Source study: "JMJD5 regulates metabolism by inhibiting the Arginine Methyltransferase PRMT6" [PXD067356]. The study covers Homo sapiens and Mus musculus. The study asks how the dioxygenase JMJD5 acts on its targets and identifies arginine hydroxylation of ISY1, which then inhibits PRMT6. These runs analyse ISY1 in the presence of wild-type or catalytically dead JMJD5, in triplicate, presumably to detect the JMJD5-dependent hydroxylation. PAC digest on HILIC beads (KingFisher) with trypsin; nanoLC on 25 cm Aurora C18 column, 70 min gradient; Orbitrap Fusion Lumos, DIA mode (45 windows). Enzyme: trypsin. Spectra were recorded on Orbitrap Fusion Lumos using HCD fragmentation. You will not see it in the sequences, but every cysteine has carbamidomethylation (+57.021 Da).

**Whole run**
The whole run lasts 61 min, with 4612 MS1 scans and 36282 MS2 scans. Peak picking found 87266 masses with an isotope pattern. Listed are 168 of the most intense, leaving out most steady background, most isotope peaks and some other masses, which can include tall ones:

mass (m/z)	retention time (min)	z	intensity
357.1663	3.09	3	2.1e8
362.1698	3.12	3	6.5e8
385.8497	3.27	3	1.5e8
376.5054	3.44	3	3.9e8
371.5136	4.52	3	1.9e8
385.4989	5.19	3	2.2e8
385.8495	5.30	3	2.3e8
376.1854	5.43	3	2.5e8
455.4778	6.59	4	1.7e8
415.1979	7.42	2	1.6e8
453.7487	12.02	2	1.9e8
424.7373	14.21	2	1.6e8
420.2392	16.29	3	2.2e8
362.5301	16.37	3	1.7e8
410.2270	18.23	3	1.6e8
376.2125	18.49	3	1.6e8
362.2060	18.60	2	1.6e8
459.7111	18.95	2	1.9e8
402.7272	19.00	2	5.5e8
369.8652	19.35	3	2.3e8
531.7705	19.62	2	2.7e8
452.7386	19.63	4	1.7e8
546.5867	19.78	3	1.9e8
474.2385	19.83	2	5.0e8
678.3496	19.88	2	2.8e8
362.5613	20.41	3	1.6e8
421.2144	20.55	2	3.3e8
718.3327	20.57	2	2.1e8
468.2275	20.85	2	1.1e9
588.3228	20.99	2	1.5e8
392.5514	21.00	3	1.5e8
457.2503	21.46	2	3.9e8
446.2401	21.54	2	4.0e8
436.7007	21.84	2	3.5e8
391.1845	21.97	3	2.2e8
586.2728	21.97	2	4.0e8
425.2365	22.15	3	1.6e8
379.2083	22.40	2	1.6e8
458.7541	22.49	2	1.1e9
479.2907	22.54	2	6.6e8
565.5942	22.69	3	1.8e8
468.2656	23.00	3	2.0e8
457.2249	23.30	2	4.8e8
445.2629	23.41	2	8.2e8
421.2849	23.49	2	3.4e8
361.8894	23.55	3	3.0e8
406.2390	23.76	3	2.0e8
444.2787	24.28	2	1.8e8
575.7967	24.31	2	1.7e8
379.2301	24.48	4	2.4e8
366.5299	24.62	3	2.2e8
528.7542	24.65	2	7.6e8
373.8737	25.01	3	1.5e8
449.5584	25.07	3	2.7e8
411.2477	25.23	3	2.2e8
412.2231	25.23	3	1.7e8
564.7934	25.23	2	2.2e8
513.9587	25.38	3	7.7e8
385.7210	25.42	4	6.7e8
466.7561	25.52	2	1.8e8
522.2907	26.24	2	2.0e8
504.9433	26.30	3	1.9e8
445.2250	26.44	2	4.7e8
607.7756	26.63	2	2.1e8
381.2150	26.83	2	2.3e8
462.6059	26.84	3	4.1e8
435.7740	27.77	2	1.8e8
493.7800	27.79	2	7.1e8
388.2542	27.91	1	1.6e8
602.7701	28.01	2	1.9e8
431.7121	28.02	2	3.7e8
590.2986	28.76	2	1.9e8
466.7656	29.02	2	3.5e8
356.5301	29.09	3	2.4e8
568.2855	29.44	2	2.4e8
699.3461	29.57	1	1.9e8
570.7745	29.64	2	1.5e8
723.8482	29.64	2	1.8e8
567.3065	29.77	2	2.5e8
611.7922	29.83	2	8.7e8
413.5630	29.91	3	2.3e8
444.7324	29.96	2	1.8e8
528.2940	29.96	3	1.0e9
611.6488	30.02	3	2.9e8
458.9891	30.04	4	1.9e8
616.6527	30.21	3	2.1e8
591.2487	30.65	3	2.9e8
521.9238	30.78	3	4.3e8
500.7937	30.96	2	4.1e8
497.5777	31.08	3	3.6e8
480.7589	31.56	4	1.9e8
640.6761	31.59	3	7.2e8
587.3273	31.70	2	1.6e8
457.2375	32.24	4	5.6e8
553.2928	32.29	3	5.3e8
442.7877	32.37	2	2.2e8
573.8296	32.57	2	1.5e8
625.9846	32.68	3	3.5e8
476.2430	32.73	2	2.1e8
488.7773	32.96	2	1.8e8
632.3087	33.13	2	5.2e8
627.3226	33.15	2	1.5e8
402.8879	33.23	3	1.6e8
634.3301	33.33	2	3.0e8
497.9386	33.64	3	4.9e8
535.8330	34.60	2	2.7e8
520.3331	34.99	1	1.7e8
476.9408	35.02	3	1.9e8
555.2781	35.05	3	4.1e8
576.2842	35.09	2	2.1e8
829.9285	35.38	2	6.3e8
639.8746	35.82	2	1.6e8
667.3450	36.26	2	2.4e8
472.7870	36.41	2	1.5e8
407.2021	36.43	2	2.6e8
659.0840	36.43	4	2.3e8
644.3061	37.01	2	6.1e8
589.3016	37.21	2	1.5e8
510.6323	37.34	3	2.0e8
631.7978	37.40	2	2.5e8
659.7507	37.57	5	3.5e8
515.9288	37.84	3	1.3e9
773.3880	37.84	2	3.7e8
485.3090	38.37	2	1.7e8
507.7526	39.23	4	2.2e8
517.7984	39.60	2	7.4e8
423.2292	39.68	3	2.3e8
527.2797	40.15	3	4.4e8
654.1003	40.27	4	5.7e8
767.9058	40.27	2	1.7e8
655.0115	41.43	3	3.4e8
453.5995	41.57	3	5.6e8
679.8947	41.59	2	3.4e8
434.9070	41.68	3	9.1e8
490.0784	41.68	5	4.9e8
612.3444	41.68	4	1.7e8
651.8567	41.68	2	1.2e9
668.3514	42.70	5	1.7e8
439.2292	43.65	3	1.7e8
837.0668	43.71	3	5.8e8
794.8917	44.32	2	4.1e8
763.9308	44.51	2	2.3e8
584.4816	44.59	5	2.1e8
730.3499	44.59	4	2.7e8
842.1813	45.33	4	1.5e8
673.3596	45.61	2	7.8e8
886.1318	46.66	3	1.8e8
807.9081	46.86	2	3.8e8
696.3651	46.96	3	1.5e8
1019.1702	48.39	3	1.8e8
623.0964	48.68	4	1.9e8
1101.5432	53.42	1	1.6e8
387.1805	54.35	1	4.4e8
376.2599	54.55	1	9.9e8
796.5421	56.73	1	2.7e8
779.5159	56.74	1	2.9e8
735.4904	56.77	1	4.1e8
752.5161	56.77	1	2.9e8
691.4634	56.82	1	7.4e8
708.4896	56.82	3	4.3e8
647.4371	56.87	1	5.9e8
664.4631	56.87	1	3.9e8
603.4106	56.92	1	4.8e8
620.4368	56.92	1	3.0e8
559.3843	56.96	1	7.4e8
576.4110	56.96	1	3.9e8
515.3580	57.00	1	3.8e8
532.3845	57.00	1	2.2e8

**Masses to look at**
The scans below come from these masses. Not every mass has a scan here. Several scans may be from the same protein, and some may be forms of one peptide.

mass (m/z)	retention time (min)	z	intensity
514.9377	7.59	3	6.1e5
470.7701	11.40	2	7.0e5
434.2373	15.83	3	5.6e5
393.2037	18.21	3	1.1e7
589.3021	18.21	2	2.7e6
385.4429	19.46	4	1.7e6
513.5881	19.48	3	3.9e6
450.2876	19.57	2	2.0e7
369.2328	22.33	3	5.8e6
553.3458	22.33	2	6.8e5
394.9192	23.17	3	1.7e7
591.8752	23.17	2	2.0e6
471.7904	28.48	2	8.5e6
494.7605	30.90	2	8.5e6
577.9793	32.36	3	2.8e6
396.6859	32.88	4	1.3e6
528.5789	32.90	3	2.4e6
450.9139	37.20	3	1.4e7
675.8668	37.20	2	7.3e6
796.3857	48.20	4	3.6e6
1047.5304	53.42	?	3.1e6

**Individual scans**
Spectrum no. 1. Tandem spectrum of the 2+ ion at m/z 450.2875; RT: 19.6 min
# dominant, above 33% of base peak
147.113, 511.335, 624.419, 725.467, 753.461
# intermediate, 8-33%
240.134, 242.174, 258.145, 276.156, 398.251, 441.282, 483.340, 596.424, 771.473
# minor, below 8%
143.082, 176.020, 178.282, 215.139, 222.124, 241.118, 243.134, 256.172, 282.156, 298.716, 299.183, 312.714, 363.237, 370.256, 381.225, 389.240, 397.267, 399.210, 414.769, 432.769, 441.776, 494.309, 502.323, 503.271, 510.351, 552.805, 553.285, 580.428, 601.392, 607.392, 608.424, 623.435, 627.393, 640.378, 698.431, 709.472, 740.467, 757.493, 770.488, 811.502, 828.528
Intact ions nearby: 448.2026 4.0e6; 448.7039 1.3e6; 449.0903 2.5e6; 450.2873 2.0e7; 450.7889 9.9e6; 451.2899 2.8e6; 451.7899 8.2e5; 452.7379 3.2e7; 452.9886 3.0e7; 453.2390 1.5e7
Assigned peaks: 147.113 y1+ +K | 276.156 y2+ +E | 389.240 y3+ +I | 502.323 y4+ +I | 601.392 y5+ +V | 757.493 y6+ +R | 828.528 y7+ +A | 414.769 y7++ | 143.082 b2+ +AA | 299.183 b3+ +R | 398.251 b4+ +V | 511.335 b5+ +I | 256.172 b5++ | 624.419 b6+ +I | 312.714 b6++ | 753.461 b7+ +E | 258.145 y2-H2O+ | 740.467 y6-NH3+ | 811.502 y7-NH3+ | 282.156 b3-NH3+ | 381.225 b4-NH3+ | 494.309 b5-NH3+ | 607.392 b6-NH3+ | 370.256 a4+ | 483.340 a5+ | 596.424 a6+ | 725.467 a7+ | 441.282 p-H2O++ | 441.776 p-NH3++ | 215.139 internal-IE-CO | 243.134 internal-IE
Peptide: AARVIIEK
Assignment confidence: near certain
From: Small ribosomal subunit protein eS17 (RPS17, P08708)

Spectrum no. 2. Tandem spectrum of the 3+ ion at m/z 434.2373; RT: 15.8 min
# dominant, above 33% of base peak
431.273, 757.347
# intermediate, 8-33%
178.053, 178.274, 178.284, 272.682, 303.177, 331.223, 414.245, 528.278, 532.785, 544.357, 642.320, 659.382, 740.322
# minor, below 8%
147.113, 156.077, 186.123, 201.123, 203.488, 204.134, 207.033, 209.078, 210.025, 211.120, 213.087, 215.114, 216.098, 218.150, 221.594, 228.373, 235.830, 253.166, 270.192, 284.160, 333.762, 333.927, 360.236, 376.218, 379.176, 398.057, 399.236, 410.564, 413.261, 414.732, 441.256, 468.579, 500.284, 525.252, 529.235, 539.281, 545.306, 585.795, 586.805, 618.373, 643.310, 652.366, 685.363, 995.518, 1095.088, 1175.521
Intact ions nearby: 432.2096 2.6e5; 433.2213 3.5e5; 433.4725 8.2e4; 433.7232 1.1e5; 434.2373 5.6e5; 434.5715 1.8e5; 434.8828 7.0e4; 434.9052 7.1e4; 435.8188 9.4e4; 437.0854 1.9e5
Assigned peaks: 147.113 y1+ +K | 204.134 y2+ +G | 360.236 y3+ +R | 431.273 y4+ +A | 544.357 y5+ +I | 272.682 y5++ | 659.382 y6+ +D | 270.192 b2+ +LR | 399.236 b3+ +E | 528.278 b4+ +E | 642.320 b5+ +N | 757.347 b6+ +D | 379.176 b6++ | 186.123 y2-H2O+ | 413.261 y4-H2O+ | 414.245 y4-NH3+ | 585.795 y10-NH3++ | 253.166 b2-NH3+ | 740.322 b6-NH3+ | 500.284 a4+ | 529.235 internal-REEN
Peptide: LREENDIARGK
Assignment confidence: near certain
From: Centrosomal protein of 55 kDa (CEP55, Q53EZ4)

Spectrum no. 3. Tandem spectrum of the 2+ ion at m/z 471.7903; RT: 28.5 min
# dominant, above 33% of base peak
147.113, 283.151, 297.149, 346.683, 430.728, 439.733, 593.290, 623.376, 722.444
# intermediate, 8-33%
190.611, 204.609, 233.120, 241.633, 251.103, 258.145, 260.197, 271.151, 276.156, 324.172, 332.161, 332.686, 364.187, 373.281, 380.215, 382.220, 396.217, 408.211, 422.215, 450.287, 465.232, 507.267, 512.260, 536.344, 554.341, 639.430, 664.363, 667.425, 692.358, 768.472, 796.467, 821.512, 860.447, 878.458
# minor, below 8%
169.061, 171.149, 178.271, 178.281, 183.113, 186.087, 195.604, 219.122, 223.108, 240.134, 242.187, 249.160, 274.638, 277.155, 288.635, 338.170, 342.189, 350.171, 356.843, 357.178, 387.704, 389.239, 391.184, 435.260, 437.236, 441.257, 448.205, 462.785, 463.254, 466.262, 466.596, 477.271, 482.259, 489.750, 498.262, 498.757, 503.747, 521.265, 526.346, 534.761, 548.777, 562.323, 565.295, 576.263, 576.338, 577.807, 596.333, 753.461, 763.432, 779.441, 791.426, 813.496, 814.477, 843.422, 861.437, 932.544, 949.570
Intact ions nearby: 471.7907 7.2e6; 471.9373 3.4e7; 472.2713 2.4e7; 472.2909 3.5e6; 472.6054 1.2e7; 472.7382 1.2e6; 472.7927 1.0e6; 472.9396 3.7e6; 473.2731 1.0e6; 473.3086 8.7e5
Assigned peaks: none
Peptide: no reliable match

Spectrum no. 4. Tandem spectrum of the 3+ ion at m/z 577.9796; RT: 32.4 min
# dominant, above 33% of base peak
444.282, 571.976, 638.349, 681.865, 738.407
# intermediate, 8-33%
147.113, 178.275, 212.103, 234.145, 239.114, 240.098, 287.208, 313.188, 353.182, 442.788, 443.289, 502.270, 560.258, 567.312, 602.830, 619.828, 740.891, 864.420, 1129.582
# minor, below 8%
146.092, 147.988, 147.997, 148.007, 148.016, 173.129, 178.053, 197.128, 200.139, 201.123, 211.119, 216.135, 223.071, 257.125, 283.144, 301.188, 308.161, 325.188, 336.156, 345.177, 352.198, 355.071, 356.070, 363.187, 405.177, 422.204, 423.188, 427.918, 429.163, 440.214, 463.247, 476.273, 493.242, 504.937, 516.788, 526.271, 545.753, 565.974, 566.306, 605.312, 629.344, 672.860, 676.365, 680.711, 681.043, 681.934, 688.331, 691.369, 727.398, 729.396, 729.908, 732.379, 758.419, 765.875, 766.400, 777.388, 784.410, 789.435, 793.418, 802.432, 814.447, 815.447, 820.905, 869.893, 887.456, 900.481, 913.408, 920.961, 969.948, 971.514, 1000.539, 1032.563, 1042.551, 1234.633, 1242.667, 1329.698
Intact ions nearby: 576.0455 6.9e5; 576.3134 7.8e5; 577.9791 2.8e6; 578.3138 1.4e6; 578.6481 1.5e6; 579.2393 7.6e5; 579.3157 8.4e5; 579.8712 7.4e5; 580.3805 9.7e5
Assigned peaks: 147.113 y1+ +K | 234.145 y2+ +S | 363.187 y3+ +E | 476.273 y4+ +L | 605.312 y5+ +E | 789.435 y7+ +IA | 1032.563 y9+ +SR | 516.788 y9++ | 567.312 y10++ +T | 602.830 y11++ +A | 638.349 y12++ +A | 681.865 y13++ +S | 738.407 y14++ +L | 802.432 y15++ +Q | 257.125 b2+ +QQ | 793.418 b15++ | 216.135 y2-H2O+ | 345.177 y3-H2O+ | 629.344 y12-H2O++ | 672.860 y13-H2O++ | 729.396 y14-H2O++ | 239.114 b2-H2O+ | 240.098 b2-NH3+ | 352.198 b3-H2O+ | 353.182 b3-NH3+ | 440.214 b4-NH3+ | 463.247 b9-H2O++ | 619.828 b12-H2O++ | 740.891 b14-H2O++ | 784.410 b15-H2O++ | 571.976 p-H2O+++ | 173.129 internal-LS-CO | 201.123 internal-LS
Peptide: QQLSAATSRIAELESK
Assignment confidence: near certain
From: Centrosomal protein of 55 kDa (CEP55, Q53EZ4)

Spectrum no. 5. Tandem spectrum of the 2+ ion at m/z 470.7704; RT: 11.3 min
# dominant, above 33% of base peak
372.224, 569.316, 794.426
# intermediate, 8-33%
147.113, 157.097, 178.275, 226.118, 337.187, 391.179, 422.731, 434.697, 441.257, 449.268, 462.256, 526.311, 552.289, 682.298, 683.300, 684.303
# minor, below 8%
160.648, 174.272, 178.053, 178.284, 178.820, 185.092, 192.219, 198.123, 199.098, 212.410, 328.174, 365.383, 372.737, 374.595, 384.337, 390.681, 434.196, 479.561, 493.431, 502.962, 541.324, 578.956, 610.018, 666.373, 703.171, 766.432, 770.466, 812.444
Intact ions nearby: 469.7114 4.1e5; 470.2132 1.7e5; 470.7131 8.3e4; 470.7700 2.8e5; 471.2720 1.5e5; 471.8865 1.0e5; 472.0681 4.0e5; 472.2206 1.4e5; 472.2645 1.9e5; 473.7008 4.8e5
Assigned peaks: 147.113 y1+ +K | 372.224 y3+ +PQ | 328.174 b3+ +NRG | 441.257 b4+ +L | 569.316 b5+ +Q | 666.373 b6+ +P | 794.426 b7+ +Q | 552.289 b5-NH3+ | 541.324 a5+ | 766.432 a7+ | 462.256 p-NH3++ | 198.123 internal-QP-CO | 226.118 internal-QP
Peptide: NRGLQPQK
Assignment confidence: very likely
From: AP2 associated kinase 1 (Aak1, A0A571BEI2, Mus musculus)

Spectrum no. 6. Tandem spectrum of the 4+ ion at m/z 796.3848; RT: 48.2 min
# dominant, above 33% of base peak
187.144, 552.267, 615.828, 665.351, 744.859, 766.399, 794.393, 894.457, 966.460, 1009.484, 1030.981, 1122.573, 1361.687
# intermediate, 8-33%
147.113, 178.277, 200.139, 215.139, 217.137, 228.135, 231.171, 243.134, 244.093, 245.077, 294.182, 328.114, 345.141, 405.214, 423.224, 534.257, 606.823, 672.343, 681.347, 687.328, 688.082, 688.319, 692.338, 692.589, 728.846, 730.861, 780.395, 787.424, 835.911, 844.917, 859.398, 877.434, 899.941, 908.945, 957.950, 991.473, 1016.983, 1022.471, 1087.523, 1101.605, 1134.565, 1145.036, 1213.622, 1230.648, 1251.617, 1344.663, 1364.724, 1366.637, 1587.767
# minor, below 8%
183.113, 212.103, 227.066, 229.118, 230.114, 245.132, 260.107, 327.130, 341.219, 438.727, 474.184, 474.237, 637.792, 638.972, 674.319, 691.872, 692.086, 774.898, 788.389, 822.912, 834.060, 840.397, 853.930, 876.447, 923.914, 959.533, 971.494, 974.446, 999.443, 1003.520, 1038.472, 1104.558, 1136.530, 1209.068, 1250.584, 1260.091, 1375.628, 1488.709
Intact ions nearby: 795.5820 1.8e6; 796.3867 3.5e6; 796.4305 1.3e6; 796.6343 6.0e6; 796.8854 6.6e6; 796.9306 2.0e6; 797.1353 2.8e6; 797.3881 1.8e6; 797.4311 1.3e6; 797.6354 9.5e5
Assigned peaks: 147.113 y1+ +K | 294.182 y2+ +F | 423.224 y3+ +E | 552.267 y4+ +E | 665.351 y5+ +L | 766.399 y6+ +T | 894.457 y7+ +Q | 1009.484 y8+ +D | 1122.573 y9+ +L | 1251.617 y10+ +E | 1366.637 y11+ +D | 215.139 b2+ +TI | 474.237 b4+ +MQ | 999.443 b8+ | 1375.628 b11+ +RGY | 688.319 b11++ | 1488.709 b12+ +L | 744.859 b12++ | 1587.767 b13+ +V | 794.393 b13++ | 844.917 b14++ +T | 908.945 b15++ +Q | 966.460 b16++ +D | 1030.981 b17++ +E | 1087.523 b18++ +L | 1145.036 b19++ +D | 1209.068 b20++ +Q | 405.214 y3-H2O+ | 534.257 y4-H2O+ | 876.447 y7-H2O+ | 877.434 y7-NH3+ | 438.727 y7-H2O++ | 991.473 y8-H2O+ | 1104.558 y9-H2O+ | 835.911 b14-H2O++ | 899.941 b15-H2O++ | 957.950 b16-NH3++ | 1022.471 b17-NH3++ | 1136.530 b19-NH3++ | 1250.584 b21-H2O++ | 187.144 a2+ | 212.103 internal-TQ-H2O | 217.137 internal-IM-CO | 227.066 internal-DE-H2O | 229.118 internal-LD | 230.114 internal-TQ | 243.134 internal-EL | 244.093 internal-QD | 245.077 internal-DE | 245.132 internal-IM | 260.107 internal-MQ | 327.130 internal-TQD-H2O | 345.141 internal-TQD | 474.184 internal-TQDE
Peptide: TIMQLCHDRGYLVTQDELDQTLEEFK
Assignment confidence: near certain
From: DNA-directed RNA polymerases I, II, and III subunit RPABC1 (POLR2E, P19388)
Probably co-isolated: QVIEYARQLEMIV/2 at m/z 796.43, with 228.135 b2+ | 231.171 y2+ | 341.219 b3+ | 959.533 y8+ | 1101.605 b9+ | 1230.648 b10+ | 1361.687 b11+ | 1364.724 y11+

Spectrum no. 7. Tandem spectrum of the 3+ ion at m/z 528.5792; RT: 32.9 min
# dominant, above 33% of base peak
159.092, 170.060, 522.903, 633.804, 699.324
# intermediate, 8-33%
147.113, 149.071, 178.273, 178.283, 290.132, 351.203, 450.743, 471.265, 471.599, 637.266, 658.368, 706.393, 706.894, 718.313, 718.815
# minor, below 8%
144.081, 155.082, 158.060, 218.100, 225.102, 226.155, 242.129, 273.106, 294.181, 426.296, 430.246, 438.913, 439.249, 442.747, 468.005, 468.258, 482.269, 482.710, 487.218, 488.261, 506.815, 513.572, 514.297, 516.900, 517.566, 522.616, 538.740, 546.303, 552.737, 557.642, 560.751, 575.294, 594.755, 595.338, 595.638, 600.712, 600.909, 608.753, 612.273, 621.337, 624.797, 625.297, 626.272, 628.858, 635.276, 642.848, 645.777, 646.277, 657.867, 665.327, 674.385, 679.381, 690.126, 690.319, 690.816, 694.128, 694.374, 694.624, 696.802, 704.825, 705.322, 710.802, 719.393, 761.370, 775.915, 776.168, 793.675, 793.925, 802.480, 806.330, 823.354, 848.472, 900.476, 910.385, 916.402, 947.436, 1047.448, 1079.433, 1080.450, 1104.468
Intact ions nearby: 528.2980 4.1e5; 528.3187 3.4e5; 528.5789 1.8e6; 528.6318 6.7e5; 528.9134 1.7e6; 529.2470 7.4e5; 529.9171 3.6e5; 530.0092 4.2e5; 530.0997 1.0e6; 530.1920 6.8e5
Assigned peaks: 147.113 y1+ +K | 294.181 y2+ +F | 351.203 y3+ +G | 488.261 y4+ +H | 575.294 y5+ +S | 761.370 y6+ +W | 947.436 y8+ +GE | 633.804 y10++ +YR | 699.324 y11++ +M | 823.354 b6+ | 645.777 b10++ | 624.797 y10-H2O++ | 625.297 y10-NH3++ | 690.319 y11-H2O++ | 690.816 y11-NH3++ | 806.330 b6-NH3+ | 1079.433 b8-NH3+ | 608.753 b9-NH3++ | 637.266 b10-NH3++ | 710.802 b11-NH3++ | 290.132 a2+ | 522.903 p-NH3+++ | 159.092 immonium W | 646.277 b10++ 13C
Peptide: WMYRGEWSHGFK
Assignment confidence: near certain
From: Junctophilin-1 (JPH1, Q9HDC5)

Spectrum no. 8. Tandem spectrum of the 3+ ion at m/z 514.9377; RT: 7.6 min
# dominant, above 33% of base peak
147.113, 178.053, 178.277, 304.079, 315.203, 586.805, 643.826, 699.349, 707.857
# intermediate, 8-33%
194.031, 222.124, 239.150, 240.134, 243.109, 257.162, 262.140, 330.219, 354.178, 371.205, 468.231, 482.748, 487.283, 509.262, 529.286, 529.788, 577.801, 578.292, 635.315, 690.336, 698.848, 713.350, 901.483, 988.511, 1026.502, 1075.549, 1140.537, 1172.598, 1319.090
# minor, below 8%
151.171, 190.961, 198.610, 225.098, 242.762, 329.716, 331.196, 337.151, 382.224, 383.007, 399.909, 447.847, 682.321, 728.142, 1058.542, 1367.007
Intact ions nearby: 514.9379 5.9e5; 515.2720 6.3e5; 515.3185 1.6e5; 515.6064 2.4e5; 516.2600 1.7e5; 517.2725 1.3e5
Assigned peaks: 147.113 y1+ +K | 262.140 y2+ +D | 901.483 y8+ | 988.511 y9+ +S | 1075.549 y10+ +S | 1172.598 y11+ +P | 586.805 y11++ | 643.826 y12++ +N | 707.857 y13++ +Q | 257.162 b2+ +KQ | 371.205 b3+ +N | 699.349 b7+ | 698.848 b13++ | 577.801 y11-H2O++ | 578.292 y11-NH3++ | 635.315 y12-NH3++ | 239.150 b2-H2O+ | 240.134 b2-NH3+ | 354.178 b3-NH3+ | 682.321 b7-NH3+ | 690.336 b13-NH3++ | 509.262 p-NH3+++ | 243.109 internal-QN
Peptide: KQNPSSGARLNQDK
Assignment confidence: near certain
From: Junctophilin-1 (JPH1, Q9HDC5)

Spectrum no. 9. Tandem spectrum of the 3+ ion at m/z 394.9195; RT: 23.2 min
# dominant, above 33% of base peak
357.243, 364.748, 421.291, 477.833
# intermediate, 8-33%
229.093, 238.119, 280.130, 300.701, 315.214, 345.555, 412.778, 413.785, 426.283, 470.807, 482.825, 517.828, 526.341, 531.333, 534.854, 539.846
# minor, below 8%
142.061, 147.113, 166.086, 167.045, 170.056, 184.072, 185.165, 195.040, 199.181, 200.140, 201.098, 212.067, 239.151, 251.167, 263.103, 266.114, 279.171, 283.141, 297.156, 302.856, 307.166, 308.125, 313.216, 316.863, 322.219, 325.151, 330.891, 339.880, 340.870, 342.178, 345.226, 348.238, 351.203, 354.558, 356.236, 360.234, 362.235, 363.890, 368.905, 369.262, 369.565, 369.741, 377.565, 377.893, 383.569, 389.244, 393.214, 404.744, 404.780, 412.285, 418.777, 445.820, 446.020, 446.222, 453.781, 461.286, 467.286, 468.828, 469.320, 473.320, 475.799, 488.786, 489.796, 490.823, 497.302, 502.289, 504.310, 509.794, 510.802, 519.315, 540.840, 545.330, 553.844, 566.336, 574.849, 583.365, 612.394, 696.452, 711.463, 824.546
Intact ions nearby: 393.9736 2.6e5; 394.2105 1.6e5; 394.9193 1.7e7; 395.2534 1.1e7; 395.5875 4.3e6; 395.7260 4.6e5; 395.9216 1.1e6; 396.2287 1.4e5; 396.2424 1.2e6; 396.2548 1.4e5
Assigned peaks: 147.113 y1+ +K | 473.320 y4+ +GIR | 315.214 y5++ +R | 364.748 y6++ +V | 421.291 y7++ +L | 477.833 y8++ +I | 534.854 y9++ +N | 229.093 b2+ +NN | 342.178 b3+ +I | 200.140 y3-NH3++ | 612.394 y5-NH3+ | 711.463 y6-NH3+ | 356.236 y6-NH3++ | 824.546 y7-NH3+ | 412.778 y7-NH3++ | 469.320 y8-NH3++ | 526.341 y9-NH3++ | 212.067 b2-NH3+ | 325.151 b3-NH3+ | 201.098 a2+ | 389.244 p-NH3+++ | 369.262 internal-LVR | 426.283 internal-LVRG
Peptide: NNILVRGIRK
Assignment confidence: near certain
From: Junctophilin-1 (JPH1, Q9HDC5)

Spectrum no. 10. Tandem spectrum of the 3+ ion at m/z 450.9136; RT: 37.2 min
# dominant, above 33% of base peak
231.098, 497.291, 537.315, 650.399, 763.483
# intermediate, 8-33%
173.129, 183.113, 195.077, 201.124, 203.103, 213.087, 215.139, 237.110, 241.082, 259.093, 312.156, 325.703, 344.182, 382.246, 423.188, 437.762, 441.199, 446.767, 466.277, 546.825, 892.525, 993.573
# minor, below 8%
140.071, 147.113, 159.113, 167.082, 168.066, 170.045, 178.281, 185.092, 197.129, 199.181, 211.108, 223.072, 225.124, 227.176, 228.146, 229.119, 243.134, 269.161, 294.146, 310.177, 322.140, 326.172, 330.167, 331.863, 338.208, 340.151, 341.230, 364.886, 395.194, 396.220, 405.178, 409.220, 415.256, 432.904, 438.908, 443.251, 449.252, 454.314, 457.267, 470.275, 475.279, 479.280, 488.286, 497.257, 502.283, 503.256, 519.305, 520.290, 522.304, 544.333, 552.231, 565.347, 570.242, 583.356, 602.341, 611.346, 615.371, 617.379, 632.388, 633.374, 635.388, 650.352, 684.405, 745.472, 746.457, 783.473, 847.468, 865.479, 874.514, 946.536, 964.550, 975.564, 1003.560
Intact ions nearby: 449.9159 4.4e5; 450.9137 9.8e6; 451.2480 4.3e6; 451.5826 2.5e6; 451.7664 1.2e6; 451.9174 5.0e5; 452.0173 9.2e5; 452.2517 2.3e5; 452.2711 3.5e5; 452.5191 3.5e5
Assigned peaks: 147.113 y1+ +K | 310.177 y2+ +Y | 466.277 y3+ +R | 537.315 y4+ +A | 269.161 y4++ | 650.399 y5+ +L | 325.703 y5++ | 763.483 y6+ +L | 382.246 y6++ | 892.525 y7+ +E | 446.767 y7++ | 993.573 y8+ +T | 497.291 y8++ | 331.863 y8+++ | 546.825 y9++ +V | 364.886 y9+++ | 611.346 y10++ +E | 259.093 b2+ +EE | 449.252 y3-NH3+ | 519.305 y4-H2O+ | 520.290 y4-NH3+ | 633.374 y5-NH3+ | 746.457 y6-NH3+ | 874.514 y7-H2O+ | 437.762 y7-H2O++ | 975.564 y8-H2O+ | 488.286 y8-H2O++ | 602.341 y10-H2O++ | 241.082 b2-H2O+ | 340.151 b3-H2O+ | 441.199 b4-H2O+ | 570.242 b5-H2O+ | 231.098 a2+ | 330.167 a3+ | 173.129 internal-VT-CO | 183.113 internal-VT-H2O | 199.181 internal-LL-CO | 201.124 internal-VT | 211.108 internal-EV-H2O | 215.139 internal-EL-CO | 225.124 internal-EL-H2O | 227.176 internal-LL | 228.146 internal-AR | 229.119 internal-EV | 243.134 internal-EL | 326.172 internal-TEL-H2O | 341.230 internal-LAR | 344.182 internal-TEL | 443.251 internal-VTEL | 454.314 internal-LLAR | 457.267 internal-TELL
Peptide: EEVTELLARYK
Assignment confidence: near certain
From: DNA-directed RNA polymerases I, II, and III subunit RPABC1 (POLR2E, P19388)

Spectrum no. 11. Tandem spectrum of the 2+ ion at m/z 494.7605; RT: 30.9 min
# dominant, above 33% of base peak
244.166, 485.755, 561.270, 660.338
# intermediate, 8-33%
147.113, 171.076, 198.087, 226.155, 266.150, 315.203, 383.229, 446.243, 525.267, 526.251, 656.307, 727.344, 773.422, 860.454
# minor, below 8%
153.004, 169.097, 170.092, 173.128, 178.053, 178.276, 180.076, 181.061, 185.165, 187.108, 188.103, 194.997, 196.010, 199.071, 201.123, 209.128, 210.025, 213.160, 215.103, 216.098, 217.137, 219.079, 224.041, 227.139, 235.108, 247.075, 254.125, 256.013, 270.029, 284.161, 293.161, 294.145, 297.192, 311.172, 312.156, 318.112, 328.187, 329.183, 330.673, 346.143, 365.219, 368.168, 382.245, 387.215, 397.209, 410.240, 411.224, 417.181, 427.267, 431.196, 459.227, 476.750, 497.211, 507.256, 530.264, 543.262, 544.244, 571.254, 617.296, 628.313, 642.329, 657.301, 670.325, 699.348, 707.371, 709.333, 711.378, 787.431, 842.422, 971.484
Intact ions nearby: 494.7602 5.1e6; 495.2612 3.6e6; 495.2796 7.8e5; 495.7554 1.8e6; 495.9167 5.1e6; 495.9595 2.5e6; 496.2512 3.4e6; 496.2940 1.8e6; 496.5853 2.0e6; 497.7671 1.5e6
Assigned peaks: 147.113 y1+ +K | 244.166 y2+ +P | 315.203 y3+ +A | 446.243 y4+ +M | 561.270 y5+ +D | 660.338 y6+ +V | 330.673 y6++ | 773.422 y7+ +L | 387.215 y7++ | 860.454 y8+ +S | 216.098 b2+ +QS | 329.183 b3+ +L | 226.155 y2-H2O+ | 227.139 y2-NH3+ | 297.192 y3-H2O+ | 543.262 y5-H2O+ | 544.244 y5-NH3+ | 642.329 y6-H2O+ | 198.087 b2-H2O+ | 199.071 b2-NH3+ | 311.172 b3-H2O+ | 312.156 b3-NH3+ | 410.240 b4-H2O+ | 411.224 b4-NH3+ | 525.267 b5-H2O+ | 526.251 b5-NH3+ | 656.307 b6-H2O+ | 727.344 b7-H2O+ | 188.103 a2+ | 485.755 p-H2O++ | 169.097 internal-AP | 173.128 internal-SL-CO | 185.165 internal-LV-CO | 187.108 internal-VD-CO | 201.123 internal-SL | 213.160 internal-LV | 215.103 internal-VD | 219.079 internal-DM-CO | 247.075 internal-DM | 318.112 internal-DMA | 328.187 internal-LVD | 346.143 internal-VDM | 417.181 internal-VDMA | 459.227 internal-LVDM
Peptide: QSLVDMAPK
Assignment confidence: near certain
From: DNA-directed RNA polymerases I, II, and III subunit RPABC1 (POLR2E, P19388)

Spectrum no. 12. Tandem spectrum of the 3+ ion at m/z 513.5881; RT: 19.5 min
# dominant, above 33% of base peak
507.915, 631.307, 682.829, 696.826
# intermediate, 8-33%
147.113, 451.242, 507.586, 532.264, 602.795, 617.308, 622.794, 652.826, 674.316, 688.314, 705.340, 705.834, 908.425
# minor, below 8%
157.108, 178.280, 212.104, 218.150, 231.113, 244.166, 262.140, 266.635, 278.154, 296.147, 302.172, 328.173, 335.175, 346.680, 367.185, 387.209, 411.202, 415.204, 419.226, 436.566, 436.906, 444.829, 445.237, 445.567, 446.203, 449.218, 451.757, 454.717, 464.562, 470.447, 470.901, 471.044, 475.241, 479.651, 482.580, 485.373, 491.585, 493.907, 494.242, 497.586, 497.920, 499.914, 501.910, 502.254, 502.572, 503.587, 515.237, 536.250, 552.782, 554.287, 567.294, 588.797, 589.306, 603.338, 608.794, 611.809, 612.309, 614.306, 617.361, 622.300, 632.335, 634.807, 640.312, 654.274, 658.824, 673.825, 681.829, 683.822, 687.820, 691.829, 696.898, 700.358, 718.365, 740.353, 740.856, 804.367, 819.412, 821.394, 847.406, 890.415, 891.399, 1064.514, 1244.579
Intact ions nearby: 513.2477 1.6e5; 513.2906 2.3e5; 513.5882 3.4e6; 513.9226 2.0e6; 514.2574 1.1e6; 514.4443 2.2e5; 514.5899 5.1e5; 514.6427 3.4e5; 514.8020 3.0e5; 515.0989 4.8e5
Assigned peaks: 147.113 y1+ +K | 278.154 y2+ +M | 335.175 y3+ +G | 449.218 y4+ +N | 536.250 y5+ +S | 346.680 y6++ +R | 821.394 y7+ +E | 411.202 y7++ | 908.425 y8+ +S | 454.717 y8++ | 1064.514 y10+ +GV | 634.807 y12++ +GF | 691.829 y13++ +N | 328.173 b3+ +RNG | 475.241 b4+ +F | 532.264 b5+ +G | 266.635 b5++ | 718.365 b7+ +VS | 847.406 b8+ +E | 502.254 b9++ +R | 602.795 b11++ +SN | 631.307 b12++ +G | 696.826 b13++ +M | 804.367 y7-NH3+ | 890.415 y8-H2O+ | 891.399 y8-NH3+ | 446.203 y8-NH3++ | 682.829 y13-H2O++ | 515.237 b5-NH3+ | 614.306 b6-NH3+ | 700.358 b7-H2O+ | 415.204 b8-H2O++ | 1244.579 b12-NH3+ | 622.300 b12-H2O++ | 622.794 b12-NH3++ | 687.820 b13-H2O++ | 688.314 b13-NH3++ | 819.412 a8+ | 507.586 p-H2O+++ | 507.915 p-NH3+++
Peptide: RNGFGVSERSNGMK
Assignment confidence: near certain
From: Junctophilin-1 (JPH1, Q9HDC5)

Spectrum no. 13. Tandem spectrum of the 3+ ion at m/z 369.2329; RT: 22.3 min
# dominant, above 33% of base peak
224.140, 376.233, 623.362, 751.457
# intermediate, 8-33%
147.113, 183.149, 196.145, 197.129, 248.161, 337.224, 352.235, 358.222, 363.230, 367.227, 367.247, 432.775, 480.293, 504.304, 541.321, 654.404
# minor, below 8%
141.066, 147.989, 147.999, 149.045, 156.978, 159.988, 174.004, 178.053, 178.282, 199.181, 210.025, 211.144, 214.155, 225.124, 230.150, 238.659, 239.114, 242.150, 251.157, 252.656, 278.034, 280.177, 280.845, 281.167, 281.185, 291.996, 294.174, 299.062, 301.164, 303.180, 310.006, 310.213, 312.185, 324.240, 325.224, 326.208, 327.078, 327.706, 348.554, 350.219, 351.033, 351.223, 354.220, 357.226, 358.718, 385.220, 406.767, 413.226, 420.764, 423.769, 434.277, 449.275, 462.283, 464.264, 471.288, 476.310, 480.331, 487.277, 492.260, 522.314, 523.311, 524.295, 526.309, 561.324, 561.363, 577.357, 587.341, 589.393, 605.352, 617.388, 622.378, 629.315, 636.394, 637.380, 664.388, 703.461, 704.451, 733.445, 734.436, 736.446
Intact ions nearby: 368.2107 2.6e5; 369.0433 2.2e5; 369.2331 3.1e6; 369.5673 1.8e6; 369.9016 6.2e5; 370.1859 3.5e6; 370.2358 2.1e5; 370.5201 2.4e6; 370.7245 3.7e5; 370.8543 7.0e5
Assigned peaks: 147.113 y1+ +K | 248.161 y2+ +T | 385.220 y3+ +H | 541.321 y4+ +R | 654.404 y5+ +I | 327.706 y5++ | 751.457 y6+ +P | 376.233 y6++ | 251.157 y6+++ | 432.775 y7++ +I | 242.150 b2+ +QL | 480.293 b8++ | 230.150 y2-H2O+ | 523.311 y4-H2O+ | 524.295 y4-NH3+ | 636.394 y5-H2O+ | 637.380 y5-NH3+ | 733.445 y6-H2O+ | 734.436 y6-NH3+ | 367.227 y6-H2O++ | 423.769 y7-H2O++ | 224.140 b2-H2O+ | 225.124 b2-NH3+ | 337.224 b3-H2O+ | 434.277 b4-H2O+ | 703.461 b6-H2O+ | 704.451 b6-NH3+ | 352.235 b6-H2O++ | 420.764 b7-H2O++ | 471.288 b8-H2O++ | 214.155 a2+ | 363.230 p-H2O+++ | 183.149 internal-IP-CO | 211.144 internal-IP | 239.114 internal-HT | 367.247 internal-PIR | 480.331 internal-IPIR | 504.304 internal-PIRH | 605.352 internal-PIRHT
Peptide: QLIPIRHTK
Assignment confidence: near certain
From: Junctophilin-1 (JPH1, Q9HDC5)

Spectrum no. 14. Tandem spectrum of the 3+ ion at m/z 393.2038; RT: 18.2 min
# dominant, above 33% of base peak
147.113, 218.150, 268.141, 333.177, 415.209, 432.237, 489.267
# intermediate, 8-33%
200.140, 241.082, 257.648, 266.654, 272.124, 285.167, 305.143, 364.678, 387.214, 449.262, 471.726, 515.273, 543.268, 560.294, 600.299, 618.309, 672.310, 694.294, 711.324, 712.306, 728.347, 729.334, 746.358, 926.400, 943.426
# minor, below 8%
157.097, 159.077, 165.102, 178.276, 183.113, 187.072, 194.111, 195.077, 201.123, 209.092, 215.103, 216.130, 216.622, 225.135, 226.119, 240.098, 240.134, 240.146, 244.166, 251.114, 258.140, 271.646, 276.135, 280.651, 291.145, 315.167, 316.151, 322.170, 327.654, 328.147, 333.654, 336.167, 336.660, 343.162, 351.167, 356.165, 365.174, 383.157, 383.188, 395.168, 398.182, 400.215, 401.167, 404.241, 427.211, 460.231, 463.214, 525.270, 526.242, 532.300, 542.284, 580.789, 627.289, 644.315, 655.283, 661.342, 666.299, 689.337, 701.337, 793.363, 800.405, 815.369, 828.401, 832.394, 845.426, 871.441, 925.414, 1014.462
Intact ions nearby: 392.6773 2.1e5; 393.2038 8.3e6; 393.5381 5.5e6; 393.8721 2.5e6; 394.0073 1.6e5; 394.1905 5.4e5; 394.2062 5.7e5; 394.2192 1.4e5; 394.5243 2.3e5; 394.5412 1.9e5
Assigned peaks: 147.113 y1+ +K | 218.150 y2+ +A | 333.177 y3+ +D | 489.267 y5+ +GV | 618.309 y6+ +E | 525.270 y9++ +RFQ | 285.167 b2+ +QR | 432.237 b3+ +F | 216.622 b3++ | 560.294 b4+ +Q | 280.651 b4++ | 689.337 b5+ +E | 746.358 b6+ +G | 845.426 b7+ +V | 200.140 y2-H2O+ | 201.123 y2-NH3+ | 315.167 y3-H2O+ | 316.151 y3-NH3+ | 600.299 y6-H2O+ | 268.141 b2-NH3+ | 415.209 b3-NH3+ | 542.284 b4-H2O+ | 543.268 b4-NH3+ | 271.646 b4-H2O++ | 672.310 b5-NH3+ | 336.167 b5-H2O++ | 336.660 b5-NH3++ | 728.347 b6-H2O+ | 729.334 b6-NH3+ | 364.678 b6-H2O++ | 365.174 b6-NH3++ | 828.401 b7-NH3+ | 943.426 b8-NH3+ | 471.726 b8-H2O++ | 1014.462 b9-NH3+ | 404.241 a3+ | 532.300 a4+ | 661.342 a5+ | 157.097 internal-GV | 159.077 internal-EG-CO | 187.072 internal-EG | 215.103 internal-VD | 272.124 internal-GVD | 276.135 internal-FQ | 343.162 internal-GVDA | 401.167 internal-EGVD
Peptide: QRFQEGVDAK
Assignment confidence: near certain
From: Junctophilin-1 (JPH1, Q9HDC5)

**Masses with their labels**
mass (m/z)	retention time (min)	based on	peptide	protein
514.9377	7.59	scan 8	KQNPSSGARLNQDK	JPH1
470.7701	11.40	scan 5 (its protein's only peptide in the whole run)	NRGLQPQK	Aak1 (rests on one peptide)
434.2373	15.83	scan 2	LREENDIARGK	CEP55
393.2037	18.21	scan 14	QRFQEGVDAK	JPH1
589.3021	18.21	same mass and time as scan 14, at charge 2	QRFQEGVDAK	JPH1
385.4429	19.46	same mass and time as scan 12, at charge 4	RNGFGVSERSNGMK	JPH1
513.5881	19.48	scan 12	RNGFGVSERSNGMK	JPH1
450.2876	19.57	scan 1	AARVIIEK	RPS17
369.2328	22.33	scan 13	QLIPIRHTK	JPH1
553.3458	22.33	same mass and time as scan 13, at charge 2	QLIPIRHTK	JPH1
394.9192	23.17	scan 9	NNILVRGIRK	JPH1
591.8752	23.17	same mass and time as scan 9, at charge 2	NNILVRGIRK	JPH1
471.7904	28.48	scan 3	not assigned	-
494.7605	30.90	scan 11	QSLVDMAPK	POLR2E
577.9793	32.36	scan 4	QQLSAATSRIAELESK	CEP55
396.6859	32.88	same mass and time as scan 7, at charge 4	WMYRGEWSHGFK	JPH1
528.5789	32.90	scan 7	WMYRGEWSHGFK	JPH1
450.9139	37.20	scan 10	EEVTELLARYK	POLR2E
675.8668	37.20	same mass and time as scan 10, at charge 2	EEVTELLARYK	POLR2E
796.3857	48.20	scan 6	TIMQLCHDRGYLVTQDELDQTLEEFK	POLR2E
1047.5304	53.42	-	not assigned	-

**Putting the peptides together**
- Scans 2 and 4: 2 peptides of Centrosomal protein of 55 kDa (CEP55, Q53EZ4). These scans cover residues 130-145 and 307-317 of its 464 residues.
- Scans 6, 10 and 11: 3 peptides of DNA-directed RNA polymerases I, II, and III subunit RPABC1 (POLR2E, P19388). These scans cover residues 16-41, 116-124 and 154-164 of its 210 residues.
- Scans 7, 8, 9, 12, 13 and 14: 6 peptides of Junctophilin-1 (JPH1, Q9HDC5). These scans cover residues 80-91, 290-303, 333-351, 426-435 and 485-498 of its 661 residues.